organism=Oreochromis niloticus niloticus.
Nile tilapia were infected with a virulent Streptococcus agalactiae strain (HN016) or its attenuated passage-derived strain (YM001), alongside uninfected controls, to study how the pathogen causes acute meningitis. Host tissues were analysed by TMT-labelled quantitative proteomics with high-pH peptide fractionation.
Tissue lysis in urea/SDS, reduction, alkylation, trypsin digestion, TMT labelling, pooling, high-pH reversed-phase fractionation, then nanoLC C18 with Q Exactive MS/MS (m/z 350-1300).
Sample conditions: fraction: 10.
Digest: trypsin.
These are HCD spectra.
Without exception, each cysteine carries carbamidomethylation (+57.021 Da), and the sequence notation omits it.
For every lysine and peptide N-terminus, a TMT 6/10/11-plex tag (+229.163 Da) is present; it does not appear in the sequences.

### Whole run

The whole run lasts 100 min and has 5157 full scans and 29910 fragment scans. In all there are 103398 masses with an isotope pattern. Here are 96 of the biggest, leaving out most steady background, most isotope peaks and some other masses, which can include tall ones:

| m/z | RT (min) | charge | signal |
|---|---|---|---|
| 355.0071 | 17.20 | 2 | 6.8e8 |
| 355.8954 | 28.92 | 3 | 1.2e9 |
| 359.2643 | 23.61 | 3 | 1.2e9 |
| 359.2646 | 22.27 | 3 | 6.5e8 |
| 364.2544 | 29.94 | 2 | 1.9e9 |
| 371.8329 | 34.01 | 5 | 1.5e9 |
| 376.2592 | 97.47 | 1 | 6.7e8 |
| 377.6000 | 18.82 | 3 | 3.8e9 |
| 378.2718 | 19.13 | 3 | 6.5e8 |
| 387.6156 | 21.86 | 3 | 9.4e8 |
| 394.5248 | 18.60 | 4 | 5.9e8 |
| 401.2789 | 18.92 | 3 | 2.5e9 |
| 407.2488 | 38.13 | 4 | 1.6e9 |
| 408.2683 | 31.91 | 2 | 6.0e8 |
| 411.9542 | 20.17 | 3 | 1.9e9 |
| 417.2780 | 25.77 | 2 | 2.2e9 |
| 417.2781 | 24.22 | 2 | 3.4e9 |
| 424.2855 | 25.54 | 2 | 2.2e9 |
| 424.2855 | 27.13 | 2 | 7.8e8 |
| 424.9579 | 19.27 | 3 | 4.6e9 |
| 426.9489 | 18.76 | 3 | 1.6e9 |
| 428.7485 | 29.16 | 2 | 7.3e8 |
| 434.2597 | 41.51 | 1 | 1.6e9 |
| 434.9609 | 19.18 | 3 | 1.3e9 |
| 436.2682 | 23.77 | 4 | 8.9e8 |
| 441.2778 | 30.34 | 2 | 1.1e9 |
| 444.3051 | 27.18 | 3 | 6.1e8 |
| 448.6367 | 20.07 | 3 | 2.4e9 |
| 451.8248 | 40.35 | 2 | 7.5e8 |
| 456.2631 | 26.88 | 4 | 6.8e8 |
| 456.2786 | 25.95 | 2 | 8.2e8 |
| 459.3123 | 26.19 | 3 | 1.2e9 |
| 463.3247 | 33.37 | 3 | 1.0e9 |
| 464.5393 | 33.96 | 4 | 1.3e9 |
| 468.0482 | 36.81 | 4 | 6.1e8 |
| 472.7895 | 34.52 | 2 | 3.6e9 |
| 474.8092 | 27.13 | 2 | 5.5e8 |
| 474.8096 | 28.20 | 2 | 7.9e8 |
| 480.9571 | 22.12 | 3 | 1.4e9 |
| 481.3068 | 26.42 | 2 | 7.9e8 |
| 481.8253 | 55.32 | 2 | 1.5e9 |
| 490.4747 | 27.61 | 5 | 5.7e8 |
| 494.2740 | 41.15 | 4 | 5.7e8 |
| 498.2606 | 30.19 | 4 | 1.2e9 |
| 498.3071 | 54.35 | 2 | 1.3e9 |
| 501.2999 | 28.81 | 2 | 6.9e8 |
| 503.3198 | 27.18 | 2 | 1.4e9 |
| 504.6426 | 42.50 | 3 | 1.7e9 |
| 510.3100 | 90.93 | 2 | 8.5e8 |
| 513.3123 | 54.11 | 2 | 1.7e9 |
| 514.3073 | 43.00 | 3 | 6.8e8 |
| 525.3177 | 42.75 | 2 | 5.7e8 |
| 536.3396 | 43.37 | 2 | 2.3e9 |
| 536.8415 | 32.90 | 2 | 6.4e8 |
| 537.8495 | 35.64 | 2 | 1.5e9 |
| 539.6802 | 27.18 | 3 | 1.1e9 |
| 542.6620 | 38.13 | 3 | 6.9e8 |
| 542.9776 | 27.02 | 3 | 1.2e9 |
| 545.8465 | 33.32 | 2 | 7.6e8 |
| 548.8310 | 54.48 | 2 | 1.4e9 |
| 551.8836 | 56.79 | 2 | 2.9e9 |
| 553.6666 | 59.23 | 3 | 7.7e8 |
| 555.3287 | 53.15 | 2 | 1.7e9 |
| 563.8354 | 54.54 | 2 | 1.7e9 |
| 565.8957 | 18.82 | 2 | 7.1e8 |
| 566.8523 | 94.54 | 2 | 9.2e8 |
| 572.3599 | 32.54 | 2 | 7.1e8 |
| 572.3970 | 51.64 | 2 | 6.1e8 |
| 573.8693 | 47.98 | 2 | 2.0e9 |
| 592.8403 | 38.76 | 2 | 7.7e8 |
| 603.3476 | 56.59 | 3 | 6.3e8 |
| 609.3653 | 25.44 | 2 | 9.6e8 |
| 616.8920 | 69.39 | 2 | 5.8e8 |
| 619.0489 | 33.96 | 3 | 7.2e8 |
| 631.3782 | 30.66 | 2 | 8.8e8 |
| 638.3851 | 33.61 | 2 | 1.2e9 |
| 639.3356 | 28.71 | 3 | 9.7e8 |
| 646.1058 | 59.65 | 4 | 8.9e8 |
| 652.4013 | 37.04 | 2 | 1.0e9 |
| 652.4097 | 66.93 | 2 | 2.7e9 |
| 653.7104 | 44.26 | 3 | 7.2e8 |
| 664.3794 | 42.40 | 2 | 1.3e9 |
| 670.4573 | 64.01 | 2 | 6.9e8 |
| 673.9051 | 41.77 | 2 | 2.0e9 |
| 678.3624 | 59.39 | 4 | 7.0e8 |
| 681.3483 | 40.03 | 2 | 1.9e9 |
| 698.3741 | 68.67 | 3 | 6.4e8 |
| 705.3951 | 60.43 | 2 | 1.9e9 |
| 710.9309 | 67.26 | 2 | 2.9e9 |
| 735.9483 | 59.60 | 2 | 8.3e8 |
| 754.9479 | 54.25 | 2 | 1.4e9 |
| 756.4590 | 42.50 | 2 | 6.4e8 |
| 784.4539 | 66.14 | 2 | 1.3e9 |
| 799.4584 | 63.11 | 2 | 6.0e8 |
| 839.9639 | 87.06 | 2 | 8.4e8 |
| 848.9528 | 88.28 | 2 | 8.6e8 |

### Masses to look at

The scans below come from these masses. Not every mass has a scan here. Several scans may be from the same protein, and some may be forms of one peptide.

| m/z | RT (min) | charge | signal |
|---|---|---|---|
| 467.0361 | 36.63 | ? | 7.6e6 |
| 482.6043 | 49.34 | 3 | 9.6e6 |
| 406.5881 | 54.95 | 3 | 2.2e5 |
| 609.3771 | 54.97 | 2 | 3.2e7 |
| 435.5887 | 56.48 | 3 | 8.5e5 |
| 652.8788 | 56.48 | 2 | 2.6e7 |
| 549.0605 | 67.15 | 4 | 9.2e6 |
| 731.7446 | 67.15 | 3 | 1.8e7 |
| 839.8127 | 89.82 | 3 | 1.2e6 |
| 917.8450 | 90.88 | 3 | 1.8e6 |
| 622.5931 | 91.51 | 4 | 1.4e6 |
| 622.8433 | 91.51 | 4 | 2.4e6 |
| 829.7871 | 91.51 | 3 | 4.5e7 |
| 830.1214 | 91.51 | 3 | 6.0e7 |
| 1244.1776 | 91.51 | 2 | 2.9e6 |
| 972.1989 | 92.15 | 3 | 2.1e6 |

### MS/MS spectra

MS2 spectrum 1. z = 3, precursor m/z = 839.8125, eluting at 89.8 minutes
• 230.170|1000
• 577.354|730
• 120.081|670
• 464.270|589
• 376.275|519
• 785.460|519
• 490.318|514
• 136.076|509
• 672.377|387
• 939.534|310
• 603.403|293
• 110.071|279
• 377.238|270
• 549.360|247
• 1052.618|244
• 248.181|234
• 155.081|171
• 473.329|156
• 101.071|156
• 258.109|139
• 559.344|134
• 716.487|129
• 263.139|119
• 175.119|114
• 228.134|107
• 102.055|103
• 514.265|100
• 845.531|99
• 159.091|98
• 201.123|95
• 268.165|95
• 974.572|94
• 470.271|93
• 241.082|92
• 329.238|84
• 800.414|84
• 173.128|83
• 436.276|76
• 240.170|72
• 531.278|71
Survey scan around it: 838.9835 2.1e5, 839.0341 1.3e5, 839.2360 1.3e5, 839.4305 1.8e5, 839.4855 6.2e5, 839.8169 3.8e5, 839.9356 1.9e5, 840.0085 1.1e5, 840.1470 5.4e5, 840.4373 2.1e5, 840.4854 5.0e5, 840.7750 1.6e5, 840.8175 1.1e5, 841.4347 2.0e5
Likeliest peptide: VIDDLPGLYTVQEELINK
Conf.: confident
Protein: Collagen type VI alpha 3 chain (COL6A3, A0A669BIT2)
Assignments:
• 230.170|1000 cleaved tag
• 577.354|730 ?
• 120.081|670 ?
• 464.270|589 ?
• 376.275|519 y1
• 785.460|519 b5
• 490.318|514 y2
• 136.076|509 immonium Y
• 672.377|387 b4
• 939.534|310 b7
• 603.403|293 y3
• 110.071|279 ?
• 377.238|270 ?
• 549.360|247 ?
• 1052.618|244 b8
• 248.181|234 ?
• 155.081|171 ?
• 473.329|156 ?
• 101.071|156 immonium Q
• 258.109|139 ?
• 559.344|134 ?
• 716.487|129 y4
• 263.139|119 ?
• 175.119|114 ?
• 228.134|107 ?
• 102.055|103 immonium E
• 514.265|100 ?
• 845.531|99 y5
• 159.091|98 ?
• 201.123|95 ?
• 268.165|95 internal-LPG
• 974.572|94 y6
• 470.271|93 ?
• 241.082|92 ?
• 329.238|84 b1
• 800.414|84 ?
• 173.128|83 ?
• 436.276|76 ?
• 240.170|72 ?
• 531.278|71 ?

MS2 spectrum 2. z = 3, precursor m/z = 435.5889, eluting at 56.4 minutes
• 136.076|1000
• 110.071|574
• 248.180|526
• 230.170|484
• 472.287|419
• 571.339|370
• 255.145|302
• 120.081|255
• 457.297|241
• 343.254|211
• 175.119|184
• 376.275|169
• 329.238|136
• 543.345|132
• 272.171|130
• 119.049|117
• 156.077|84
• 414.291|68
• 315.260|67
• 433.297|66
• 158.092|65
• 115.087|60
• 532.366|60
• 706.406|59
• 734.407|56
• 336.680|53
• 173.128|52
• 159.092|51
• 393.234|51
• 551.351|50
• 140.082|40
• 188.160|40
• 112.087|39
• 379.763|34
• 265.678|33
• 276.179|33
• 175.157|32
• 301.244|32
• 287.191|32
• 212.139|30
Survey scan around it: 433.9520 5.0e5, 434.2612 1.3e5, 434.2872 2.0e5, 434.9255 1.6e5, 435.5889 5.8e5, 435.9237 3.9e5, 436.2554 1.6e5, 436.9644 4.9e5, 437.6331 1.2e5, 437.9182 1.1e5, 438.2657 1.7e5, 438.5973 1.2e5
Likeliest peptide: LNNYVSLPR
Conf.: confident
Protein: Collagen type VI alpha 3 chain (COL6A3, A0A669BIT2)
Assignments:
• 136.076|1000 immonium Y
• 110.071|574 ?
• 248.180|526 ?
• 230.170|484 cleaved tag
• 472.287|419 y4
• 571.339|370 b3
• 255.145|302 y2-NH3
• 120.081|255 ?
• 457.297|241 b2
• 343.254|211 b1
• 175.119|184 y1
• 376.275|169 ?
• 329.238|136 ?
• 543.345|132 a3
• 272.171|130 y2
• 119.049|117 ?
• 156.077|84 ?
• 414.291|68 ?
• 315.260|67 a1
• 433.297|66 ?
• 158.092|65 y1-NH3
• 115.087|60 ?
• 532.366|60 ?
• 706.406|59 a4
• 734.407|56 b4
• 336.680|53 ?
• 173.128|52 ?
• 159.092|51 ?
• 393.234|51 ?
• 551.351|50 ?
• 140.082|40 ?
• 188.160|40 ?
• 112.087|39 immonium R-NH3
• 379.763|34 ?
• 265.678|33 ?
• 276.179|33 ?
• 175.157|32 ?
• 301.244|32 ?
• 287.191|32 ?
• 212.139|30 ?

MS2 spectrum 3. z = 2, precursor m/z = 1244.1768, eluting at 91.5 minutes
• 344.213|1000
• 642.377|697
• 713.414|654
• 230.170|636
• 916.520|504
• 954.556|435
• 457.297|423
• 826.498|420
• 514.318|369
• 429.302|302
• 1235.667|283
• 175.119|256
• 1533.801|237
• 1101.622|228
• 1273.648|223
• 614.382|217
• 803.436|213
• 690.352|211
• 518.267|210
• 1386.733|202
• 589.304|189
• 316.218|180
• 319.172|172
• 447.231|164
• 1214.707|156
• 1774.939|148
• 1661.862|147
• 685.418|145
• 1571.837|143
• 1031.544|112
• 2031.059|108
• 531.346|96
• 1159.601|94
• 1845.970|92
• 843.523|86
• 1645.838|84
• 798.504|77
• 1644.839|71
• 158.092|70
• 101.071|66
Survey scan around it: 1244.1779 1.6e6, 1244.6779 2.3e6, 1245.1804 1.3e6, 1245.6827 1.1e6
Likeliest peptide: NLGQALQFLNQDILTAAQGSR
Conf.: confident
Protein: Collagen type VI alpha 3 chain (COL6A3, A0A669BIT2)
Assignments:
• 344.213|1000 b1
• 642.377|697 b4
• 713.414|654 b5
• 230.170|636 cleaved tag
• 916.520|504 y9
• 954.556|435 b7
• 457.297|423 b2
• 826.498|420 b6
• 514.318|369 b3
• 429.302|302 a2
• 1235.667|283 precursor-NH3++
• 175.119|256 y1
• 1533.801|237 y14
• 1101.622|228 b8
• 1273.648|223 y12
• 614.382|217 a4
• 803.436|213 y8
• 690.352|211 y7
• 518.267|210 y5
• 1386.733|202 y13
• 589.304|189 y6
• 316.218|180 a1
• 319.172|172 y3
• 447.231|164 y4
• 1214.707|156 b9
• 1774.939|148 y16
• 1661.862|147 y15
• 685.418|145 a5
• 1571.837|143 b12
• 1031.544|112 y10
• 2031.059|108 y19
• 531.346|96 ?
• 1159.601|94 y11
• 1845.970|92 y17
• 843.523|86 ?
• 1645.838|84 y15-NH3 isotope
• 798.504|77 a6
• 1644.839|71 y15-NH3
• 158.092|70 y1-NH3
• 101.071|66 immonium Q

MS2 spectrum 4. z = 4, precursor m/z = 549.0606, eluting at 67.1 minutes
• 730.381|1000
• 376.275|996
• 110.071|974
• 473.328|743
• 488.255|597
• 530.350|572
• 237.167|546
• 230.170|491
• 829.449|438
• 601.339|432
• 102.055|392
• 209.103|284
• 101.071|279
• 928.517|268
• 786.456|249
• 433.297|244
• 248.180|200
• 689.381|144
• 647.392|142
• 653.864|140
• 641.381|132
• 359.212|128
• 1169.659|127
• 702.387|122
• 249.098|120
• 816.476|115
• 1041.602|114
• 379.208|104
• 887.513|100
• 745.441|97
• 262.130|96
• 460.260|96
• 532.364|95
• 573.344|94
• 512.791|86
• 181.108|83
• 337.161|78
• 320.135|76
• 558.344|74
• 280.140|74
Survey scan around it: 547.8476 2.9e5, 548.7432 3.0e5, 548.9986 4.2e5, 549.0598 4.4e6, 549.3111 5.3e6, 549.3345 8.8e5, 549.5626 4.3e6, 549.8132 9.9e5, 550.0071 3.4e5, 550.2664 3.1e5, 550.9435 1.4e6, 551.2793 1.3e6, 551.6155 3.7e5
Likeliest peptide: EELEVVLQHAASQGPK
Conf.: confident
Protein: Collagen type VI alpha 3 chain (COL6A3, A0A669BIT2)
Assignments:
• 730.381|1000 b4
• 376.275|996 y1
• 110.071|974 immonium H
• 473.328|743 y2
• 488.255|597 b2
• 530.350|572 y3
• 237.167|546 y2++
• 230.170|491 cleaved tag
• 829.449|438 b5
• 601.339|432 b3
• 102.055|392 immonium E
• 209.103|284 internal-HA
• 101.071|279 immonium Q
• 928.517|268 b6
• 786.456|249 ?
• 433.297|244 ?
• 248.180|200 ?
• 689.381|144 b10++
• 647.392|142 ?
• 653.864|140 b9++
• 641.381|132 y4-NH3
• 359.212|128 b1
• 1169.659|127 b8
• 702.387|122 a4
• 249.098|120 ?
• 816.476|115 y6
• 1041.602|114 b7
• 379.208|104 internal-LQH
• 887.513|100 y7
• 745.441|97 y5
• 262.130|96 ?
• 460.260|96 a2
• 532.364|95 ?
• 573.344|94 a3
• 512.791|86 y8++
• 181.108|83 internal-HA-CO
• 337.161|78 internal-QHA
• 320.135|76 ?
• 558.344|74 ?
• 280.140|74 internal-HAA

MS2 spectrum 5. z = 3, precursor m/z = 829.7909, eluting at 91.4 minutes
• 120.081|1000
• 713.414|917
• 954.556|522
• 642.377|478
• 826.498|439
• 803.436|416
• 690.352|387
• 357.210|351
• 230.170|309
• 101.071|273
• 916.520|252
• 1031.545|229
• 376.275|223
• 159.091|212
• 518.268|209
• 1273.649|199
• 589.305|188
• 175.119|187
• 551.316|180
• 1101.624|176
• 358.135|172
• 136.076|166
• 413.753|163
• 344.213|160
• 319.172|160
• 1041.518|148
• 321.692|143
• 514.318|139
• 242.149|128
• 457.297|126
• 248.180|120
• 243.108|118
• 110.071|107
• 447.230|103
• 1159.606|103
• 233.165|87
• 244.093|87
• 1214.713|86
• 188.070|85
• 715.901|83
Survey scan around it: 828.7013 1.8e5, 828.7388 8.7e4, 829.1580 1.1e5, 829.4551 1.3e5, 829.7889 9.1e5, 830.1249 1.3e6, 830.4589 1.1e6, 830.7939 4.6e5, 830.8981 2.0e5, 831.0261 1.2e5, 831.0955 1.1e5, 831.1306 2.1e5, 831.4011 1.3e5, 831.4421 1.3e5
The same neutral mass as scan 3, in a different charge state and at about the same time. Shared peaks include that scan's y5, y6, y7, y8, y9, y10, y11 and y12.
Likeliest peptide: NLGQALQFLNQDILTAAQGSR
Conf.: confident
Protein: Collagen type VI alpha 3 chain (COL6A3, A0A669BIT2)
Assignments:
• 120.081|1000 immonium F
• 713.414|917 b5
• 954.556|522 b7
• 642.377|478 b4
• 826.498|439 b6
• 803.436|416 y8
• 690.352|387 y7
• 357.210|351 internal-LTAA
• 230.170|309 cleaved tag
• 101.071|273 immonium Q
• 916.520|252 y9
• 1031.545|229 y10
• 376.275|223 ?
• 159.091|212 ?
• 518.268|209 y5
• 1273.649|199 y12
• 589.305|188 y6
• 175.119|187 y1
• 551.316|180 ?
• 1101.624|176 b8
• 358.135|172 internal-NQD
• 136.076|166 ?
• 413.753|163 ?
• 344.213|160 b1
• 319.172|160 y3
• 1041.518|148 ?
• 321.692|143 ?
• 514.318|139 b3
• 242.149|128 internal-LQ
• 457.297|126 b2
• 248.180|120 ?
• 243.108|118 internal-NQ
• 110.071|107 ?
• 447.230|103 y4
• 1159.606|103 y11
• 233.165|87 ?
• 244.093|87 internal-QD
• 1214.713|86 b9
• 188.070|85 ?
• 715.901|83 ?

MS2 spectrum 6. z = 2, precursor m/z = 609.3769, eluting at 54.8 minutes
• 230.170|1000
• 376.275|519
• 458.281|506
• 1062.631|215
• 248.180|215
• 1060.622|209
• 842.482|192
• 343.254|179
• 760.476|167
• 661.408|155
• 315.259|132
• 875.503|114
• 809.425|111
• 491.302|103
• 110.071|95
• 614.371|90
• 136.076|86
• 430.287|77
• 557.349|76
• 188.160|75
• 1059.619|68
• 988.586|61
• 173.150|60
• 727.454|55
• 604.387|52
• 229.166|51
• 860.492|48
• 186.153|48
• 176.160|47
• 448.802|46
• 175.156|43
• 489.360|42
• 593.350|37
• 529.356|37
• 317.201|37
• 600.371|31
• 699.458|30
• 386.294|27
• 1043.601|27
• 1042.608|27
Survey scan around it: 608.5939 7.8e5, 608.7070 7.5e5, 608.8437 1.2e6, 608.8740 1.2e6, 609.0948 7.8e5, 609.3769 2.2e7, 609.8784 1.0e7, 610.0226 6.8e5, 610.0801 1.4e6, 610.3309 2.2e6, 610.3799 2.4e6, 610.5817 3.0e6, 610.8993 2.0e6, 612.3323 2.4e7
Likeliest peptide: LDVGLDK
Conf.: confident
Protein: Collagen type VI alpha 3 chain (COL6A3, A0A669BIT2)
Assignments:
• 230.170|1000 cleaved tag
• 376.275|519 y1
• 458.281|506 b2
• 1062.631|215 ?
• 248.180|215 ?
• 1060.622|209 ?
• 842.482|192 b6
• 343.254|179 b1
• 760.476|167 y5
• 661.408|155 y4
• 315.259|132 a1
• 875.503|114 y6
• 809.425|111 ?
• 491.302|103 y2
• 110.071|95 ?
• 614.371|90 b4
• 136.076|86 ?
• 430.287|77 a2
• 557.349|76 b3
• 188.160|75 ?
• 1059.619|68 ?
• 988.586|61 ?
• 173.150|60 ?
• 727.454|55 b5
• 604.387|52 y3
• 229.166|51 ?
• 860.492|48 ?
• 186.153|48 ?
• 176.160|47 ?
• 448.802|46 ?
• 175.156|43 ?
• 489.360|42 ?
• 593.350|37 ?
• 529.356|37 a3
• 317.201|37 ?
• 600.371|31 precursor-H2O++
• 699.458|30 a5
• 386.294|27 ?
• 1043.601|27 ?
• 1042.608|27 ?

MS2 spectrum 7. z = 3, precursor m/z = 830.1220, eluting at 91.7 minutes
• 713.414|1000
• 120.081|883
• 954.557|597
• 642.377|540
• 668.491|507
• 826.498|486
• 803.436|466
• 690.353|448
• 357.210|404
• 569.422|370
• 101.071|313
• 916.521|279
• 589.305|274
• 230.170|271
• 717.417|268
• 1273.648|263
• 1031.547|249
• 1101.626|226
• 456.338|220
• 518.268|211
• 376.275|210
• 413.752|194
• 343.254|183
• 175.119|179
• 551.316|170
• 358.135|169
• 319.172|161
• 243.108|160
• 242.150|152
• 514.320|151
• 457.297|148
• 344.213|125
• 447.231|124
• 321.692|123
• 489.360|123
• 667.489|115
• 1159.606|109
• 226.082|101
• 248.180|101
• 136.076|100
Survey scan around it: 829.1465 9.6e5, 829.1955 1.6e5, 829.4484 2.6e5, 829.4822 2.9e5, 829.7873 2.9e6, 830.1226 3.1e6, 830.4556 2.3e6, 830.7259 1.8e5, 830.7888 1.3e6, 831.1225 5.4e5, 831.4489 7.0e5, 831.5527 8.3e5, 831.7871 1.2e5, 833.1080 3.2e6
Likeliest peptide: NLGQALQFLNQDILTAAQGSR at M+1
Conf.: confident
Protein: Collagen type VI alpha 3 chain (COL6A3, A0A669BIT2)
Assignments:
• 713.414|1000 b5
• 120.081|883 immonium F
• 954.557|597 b7
• 642.377|540 b4
• 668.491|507 ?
• 826.498|486 b6
• 803.436|466 y8
• 690.353|448 y7
• 357.210|404 internal-LTAA
• 569.422|370 ?
• 101.071|313 immonium Q
• 916.521|279 y9
• 589.305|274 y6
• 230.170|271 cleaved tag
• 717.417|268 ?
• 1273.648|263 y12
• 1031.547|249 y10
• 1101.626|226 b8
• 456.338|220 ?
• 518.268|211 y5
• 376.275|210 ?
• 413.752|194 ?
• 343.254|183 ?
• 175.119|179 y1
• 551.316|170 ?
• 358.135|169 internal-NQD
• 319.172|161 y3
• 243.108|160 internal-NQ
• 242.150|152 internal-LQ
• 514.320|151 b3
• 457.297|148 b2
• 344.213|125 b1
• 447.231|124 y4
• 321.692|123 ?
• 489.360|123 ?
• 667.489|115 ?
• 1159.606|109 y11
• 226.082|101 ?
• 248.180|101 ?
• 136.076|100 ?

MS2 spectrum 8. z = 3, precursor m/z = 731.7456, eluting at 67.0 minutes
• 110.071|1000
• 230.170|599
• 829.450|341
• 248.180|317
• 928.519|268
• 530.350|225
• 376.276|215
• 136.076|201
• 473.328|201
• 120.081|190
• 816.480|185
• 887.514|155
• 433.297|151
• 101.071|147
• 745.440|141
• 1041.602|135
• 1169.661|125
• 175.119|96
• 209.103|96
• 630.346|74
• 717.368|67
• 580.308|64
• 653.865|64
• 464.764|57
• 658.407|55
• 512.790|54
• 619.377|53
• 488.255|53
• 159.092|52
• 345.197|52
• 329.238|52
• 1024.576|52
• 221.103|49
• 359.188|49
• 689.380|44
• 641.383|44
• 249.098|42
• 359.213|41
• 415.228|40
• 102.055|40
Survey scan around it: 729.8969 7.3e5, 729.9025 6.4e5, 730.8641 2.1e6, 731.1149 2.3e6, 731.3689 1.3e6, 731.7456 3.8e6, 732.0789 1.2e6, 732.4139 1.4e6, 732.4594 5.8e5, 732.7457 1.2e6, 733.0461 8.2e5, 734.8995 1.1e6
Same neutral mass as scan 4, at another charge and at about the same time. Recurring here: that scan's b10++, y1, y2, y3, y5, y6, y7 and y8++.
Likeliest peptide: EELEVVLQHAASQGPK
Conf.: confident
Protein: Collagen type VI alpha 3 chain (COL6A3, A0A669BIT2)
Assignments:
• 110.071|1000 immonium H
• 230.170|599 cleaved tag
• 829.450|341 b5
• 248.180|317 ?
• 928.519|268 b6
• 530.350|225 y3
• 376.276|215 y1
• 136.076|201 ?
• 473.328|201 y2
• 120.081|190 ?
• 816.480|185 y6
• 887.514|155 y7
• 433.297|151 ?
• 101.071|147 immonium Q
• 745.440|141 y5
• 1041.602|135 b7
• 1169.661|125 b8
• 175.119|96 ?
• 209.103|96 internal-HA
• 630.346|74 ?
• 717.368|67 ?
• 580.308|64 ?
• 653.865|64 b9++
• 464.764|57 ?
• 658.407|55 y4
• 512.790|54 y8++
• 619.377|53 ?
• 488.255|53 b2
• 159.092|52 ?
• 345.197|52 ?
• 329.238|52 ?
• 1024.576|52 y8
• 221.103|49 ?
• 359.188|49 ?
• 689.380|44 b10++
• 641.383|44 y4-NH3
• 249.098|42 ?
• 359.213|41 b1
• 415.228|40 ?
• 102.055|40 immonium E

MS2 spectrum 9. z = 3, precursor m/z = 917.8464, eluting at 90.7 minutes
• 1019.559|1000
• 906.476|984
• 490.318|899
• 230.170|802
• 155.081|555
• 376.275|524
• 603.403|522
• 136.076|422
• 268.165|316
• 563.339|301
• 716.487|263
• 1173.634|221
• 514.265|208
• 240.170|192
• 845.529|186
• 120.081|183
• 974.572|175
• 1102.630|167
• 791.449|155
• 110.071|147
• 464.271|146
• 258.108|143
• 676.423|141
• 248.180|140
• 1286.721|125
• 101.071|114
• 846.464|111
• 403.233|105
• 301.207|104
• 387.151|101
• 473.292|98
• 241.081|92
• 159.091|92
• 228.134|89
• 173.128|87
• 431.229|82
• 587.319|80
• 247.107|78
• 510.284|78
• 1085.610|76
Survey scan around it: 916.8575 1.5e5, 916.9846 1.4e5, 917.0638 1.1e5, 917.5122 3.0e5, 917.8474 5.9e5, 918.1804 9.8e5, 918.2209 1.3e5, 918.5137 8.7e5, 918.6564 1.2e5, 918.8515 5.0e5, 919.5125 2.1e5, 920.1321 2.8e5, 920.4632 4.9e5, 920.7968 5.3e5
Relative to scan 1, this peptide measures about 234.10 Da heavier. Shared peaks include that scan's y1, y2, y3, y4, y5 and y6. Shifted by that mass: scan 1's b1 to 563.339 (b3 here), b4 to 906.476 (b6 here), b5 to 1019.559 (b7 here), b7 to 1173.634 (b9 here), b8 to 1286.721 (b10 here).
Likeliest peptide: AYVIDDLPGLYTVQEELINK
Conf.: confident
Protein: Collagen type VI alpha 3 chain (COL6A3, A0A669BIT2)
Assignments:
• 1019.559|1000 b7
• 906.476|984 b6
• 490.318|899 y2
• 230.170|802 cleaved tag
• 155.081|555 internal-PG
• 376.275|524 y1
• 603.403|522 y3
• 136.076|422 immonium Y
• 268.165|316 internal-LPG
• 563.339|301 b3
• 716.487|263 y4
• 1173.634|221 b9
• 514.265|208 ?
• 240.170|192 ?
• 845.529|186 y5
• 120.081|183 ?
• 974.572|175 y6
• 1102.630|167 y7
• 791.449|155 b5
• 110.071|147 ?
• 464.271|146 b2
• 258.108|143 internal-QE
• 676.423|141 b4
• 248.180|140 ?
• 1286.721|125 b10
• 101.071|114 immonium Q
• 846.464|111 ?
• 403.233|105 ?
• 301.207|104 b1
• 387.151|101 internal-QEE
• 473.292|98 y2-NH3
• 241.081|92 ?
• 159.091|92 ?
• 228.134|89 internal-VQ
• 173.128|87 ?
• 431.229|82 internal-PGLY
• 587.319|80 ?
• 247.107|78 ?
• 510.284|78 ?
• 1085.610|76 y7-NH3

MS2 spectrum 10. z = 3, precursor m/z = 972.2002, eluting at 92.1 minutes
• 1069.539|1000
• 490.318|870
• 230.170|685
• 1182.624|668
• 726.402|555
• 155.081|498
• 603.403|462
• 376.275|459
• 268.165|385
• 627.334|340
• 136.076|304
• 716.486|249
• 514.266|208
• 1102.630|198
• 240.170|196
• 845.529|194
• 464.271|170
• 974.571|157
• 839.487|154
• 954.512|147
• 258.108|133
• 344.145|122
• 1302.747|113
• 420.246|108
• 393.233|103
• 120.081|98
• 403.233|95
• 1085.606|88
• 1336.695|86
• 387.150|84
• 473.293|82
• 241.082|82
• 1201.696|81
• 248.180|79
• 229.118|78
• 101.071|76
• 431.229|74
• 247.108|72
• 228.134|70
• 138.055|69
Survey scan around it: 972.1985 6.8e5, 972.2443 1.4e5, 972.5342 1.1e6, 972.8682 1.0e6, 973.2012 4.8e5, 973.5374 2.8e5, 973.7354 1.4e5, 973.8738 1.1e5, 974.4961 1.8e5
Relative to scan 9, this peptide measures about 163.06 Da heavier. The peaks in common include scan 9's y1, y2, y3, y4, y5, y6 and y7. Shifted by that mass: scan 9's b1 to 464.271 (b2 here), b2 to 627.334 (b3 here), b3 to 726.402 (b4 here), b4 to 839.487 (b5 here), b5 to 954.512 (b6 here).
Likeliest peptide: YAYVIDDLPGLYTVQEELINK
Conf.: confident
Protein: Collagen type VI alpha 3 chain (COL6A3, A0A669BIT2)
Assignments:
• 1069.539|1000 b7
• 490.318|870 y2
• 230.170|685 cleaved tag
• 1182.624|668 b8
• 726.402|555 b4
• 155.081|498 internal-PG
• 603.403|462 y3
• 376.275|459 y1
• 268.165|385 internal-LPG
• 627.334|340 b3
• 136.076|304 immonium Y
• 716.486|249 y4
• 514.266|208 ?
• 1102.630|198 y7
• 240.170|196 ?
• 845.529|194 y5
• 464.271|170 b2
• 974.571|157 y6
• 839.487|154 b5
• 954.512|147 b6
• 258.108|133 internal-QE
• 344.145|122 internal-IDD
• 1302.747|113 y9
• 420.246|108 ?
• 393.233|103 b1
• 120.081|98 ?
• 403.233|95 ?
• 1085.606|88 y7-NH3
• 1336.695|86 b10
• 387.150|84 internal-QEE
• 473.293|82 y2-NH3
• 241.082|82 ?
• 1201.696|81 y8
• 248.180|79 ?
• 229.118|78 internal-ID
• 101.071|76 immonium Q
• 431.229|74 internal-PGLY
• 247.108|72 ?
• 228.134|70 internal-VQ
• 138.055|69 ?

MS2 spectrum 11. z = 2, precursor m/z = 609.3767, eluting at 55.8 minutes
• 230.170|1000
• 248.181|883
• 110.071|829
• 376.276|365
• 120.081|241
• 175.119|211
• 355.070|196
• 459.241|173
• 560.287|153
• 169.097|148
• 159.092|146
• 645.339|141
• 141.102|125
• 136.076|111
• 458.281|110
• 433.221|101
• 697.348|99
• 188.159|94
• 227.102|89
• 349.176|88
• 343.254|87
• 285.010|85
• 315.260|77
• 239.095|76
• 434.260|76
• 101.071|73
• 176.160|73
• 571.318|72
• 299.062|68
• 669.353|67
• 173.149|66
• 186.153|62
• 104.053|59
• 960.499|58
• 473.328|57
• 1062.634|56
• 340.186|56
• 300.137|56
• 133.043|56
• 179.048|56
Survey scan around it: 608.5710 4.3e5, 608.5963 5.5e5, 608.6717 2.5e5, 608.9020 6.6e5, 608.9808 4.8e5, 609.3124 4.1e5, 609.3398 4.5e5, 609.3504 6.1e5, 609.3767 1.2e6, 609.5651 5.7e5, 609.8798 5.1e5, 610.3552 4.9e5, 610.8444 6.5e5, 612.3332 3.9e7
Same precursor as scan 6. The peaks in common include that scan's b1, b2 and y1.
Likeliest peptide: LDVGLDK
Conf.: leaning
Close rivals: LDVSTPK (doubtful)
Another sequence also explains some of the peaks.
Protein: Collagen type VI alpha 3 chain (COL6A3, A0A669BIT2), if the peptide is right
Assignments (best match):
• 230.170|1000 cleaved tag
• 248.181|883 ?
• 110.071|829 ?
• 376.276|365 y1
• 120.081|241 ?
• 175.119|211 ?
• 355.070|196 ?
• 459.241|173 ?
• 560.287|153 ?
• 169.097|148 ?
• 159.092|146 ?
• 645.339|141 ?
• 141.102|125 ?
• 136.076|111 ?
• 458.281|110 b2
• 433.221|101 ?
• 697.348|99 ?
• 188.159|94 ?
• 227.102|89 ?
• 349.176|88 ?
• 343.254|87 b1
• 285.010|85 ?
• 315.260|77 a1
• 239.095|76 ?
• 434.260|76 ?
• 101.071|73 ?
• 176.160|73 ?
• 571.318|72 ?
• 299.062|68 ?
• 669.353|67 ?
• 173.149|66 ?
• 186.153|62 ?
• 104.053|59 ?
• 960.499|58 ?
• 473.328|57 ?
• 1062.634|56 ?
• 340.186|56 ?
• 300.137|56 ?
• 133.043|56 ?
• 179.048|56 ?

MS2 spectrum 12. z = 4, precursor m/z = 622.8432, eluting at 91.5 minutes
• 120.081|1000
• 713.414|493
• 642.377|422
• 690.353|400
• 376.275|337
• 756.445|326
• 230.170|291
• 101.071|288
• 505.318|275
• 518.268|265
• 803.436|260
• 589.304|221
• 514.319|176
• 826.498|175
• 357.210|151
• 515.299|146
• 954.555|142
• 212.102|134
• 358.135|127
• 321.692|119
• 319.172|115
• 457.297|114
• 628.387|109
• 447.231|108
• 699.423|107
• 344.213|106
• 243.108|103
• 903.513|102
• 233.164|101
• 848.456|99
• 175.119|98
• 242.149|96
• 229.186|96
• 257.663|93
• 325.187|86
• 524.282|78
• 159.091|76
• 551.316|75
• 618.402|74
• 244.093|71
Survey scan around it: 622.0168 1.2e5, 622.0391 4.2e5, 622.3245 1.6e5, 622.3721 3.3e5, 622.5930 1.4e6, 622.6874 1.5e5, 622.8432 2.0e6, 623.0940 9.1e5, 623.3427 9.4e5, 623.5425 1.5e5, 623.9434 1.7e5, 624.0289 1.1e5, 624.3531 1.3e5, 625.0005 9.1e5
Likeliest peptide: NLGQALQFLNQDILTAAQGSR at M+1
Conf.: fairly confident
Protein: Collagen type VI alpha 3 chain (COL6A3, A0A669BIT2)
Assignments:
• 120.081|1000 immonium F
• 713.414|493 b5
• 642.377|422 b4
• 690.353|400 y7
• 376.275|337 ?
• 756.445|326 ?
• 230.170|291 cleaved tag
• 101.071|288 immonium Q
• 505.318|275 ?
• 518.268|265 y5
• 803.436|260 y8
• 589.304|221 y6
• 514.319|176 b3
• 826.498|175 b6
• 357.210|151 internal-LTAA
• 515.299|146 ?
• 954.555|142 b7
• 212.102|134 ?
• 358.135|127 internal-NQD
• 321.692|119 ?
• 319.172|115 y3
• 457.297|114 b2
• 628.387|109 ?
• 447.231|108 y4
• 699.423|107 ?
• 344.213|106 b1
• 243.108|103 internal-NQ
• 903.513|102 ?
• 233.164|101 ?
• 848.456|99 ?
• 175.119|98 y1
• 242.149|96 internal-LQ
• 229.186|96 ?
• 257.663|93 ?
• 325.187|86 ?
• 524.282|78 ?
• 159.091|76 ?
• 551.316|75 ?
• 618.402|74 ?
• 244.093|71 internal-QD

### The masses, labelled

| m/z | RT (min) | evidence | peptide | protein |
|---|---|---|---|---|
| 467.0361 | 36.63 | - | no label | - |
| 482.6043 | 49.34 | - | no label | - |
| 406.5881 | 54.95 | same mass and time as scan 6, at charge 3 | LDVGLDK | COL6A3 |
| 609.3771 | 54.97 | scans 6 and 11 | LDVGLDK | COL6A3 |
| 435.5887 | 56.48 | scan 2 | LNNYVSLPR | COL6A3 |
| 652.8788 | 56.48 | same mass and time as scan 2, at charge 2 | LNNYVSLPR | COL6A3 |
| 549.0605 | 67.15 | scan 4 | EELEVVLQHAASQGPK | COL6A3 |
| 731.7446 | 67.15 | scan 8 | EELEVVLQHAASQGPK | COL6A3 |
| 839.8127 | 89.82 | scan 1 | VIDDLPGLYTVQEELINK | COL6A3 |
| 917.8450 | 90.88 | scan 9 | AYVIDDLPGLYTVQEELINK | COL6A3 |
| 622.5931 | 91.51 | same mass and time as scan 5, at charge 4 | NLGQALQFLNQDILTAAQGSR | COL6A3 |
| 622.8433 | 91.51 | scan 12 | NLGQALQFLNQDILTAAQGSR at M+1 | COL6A3 |
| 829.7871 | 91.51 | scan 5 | NLGQALQFLNQDILTAAQGSR | COL6A3 |
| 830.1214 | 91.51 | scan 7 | NLGQALQFLNQDILTAAQGSR at M+1 | COL6A3 |
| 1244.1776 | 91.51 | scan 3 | NLGQALQFLNQDILTAAQGSR | COL6A3 |
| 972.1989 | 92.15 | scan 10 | YAYVIDDLPGLYTVQEELINK | COL6A3 |

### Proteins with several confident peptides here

- Scans 1, 2, 3, 4, 5, 6, 7, 8, 9, 10 and 12: 7 peptides of Collagen type VI alpha 3 chain (COL6A3, A0A669BIT2). These scans cover residues 1024-1048, 1128-1148, 1205-1225 and 1288-1294 of its 3165 residues. Scan 11 may belong here too.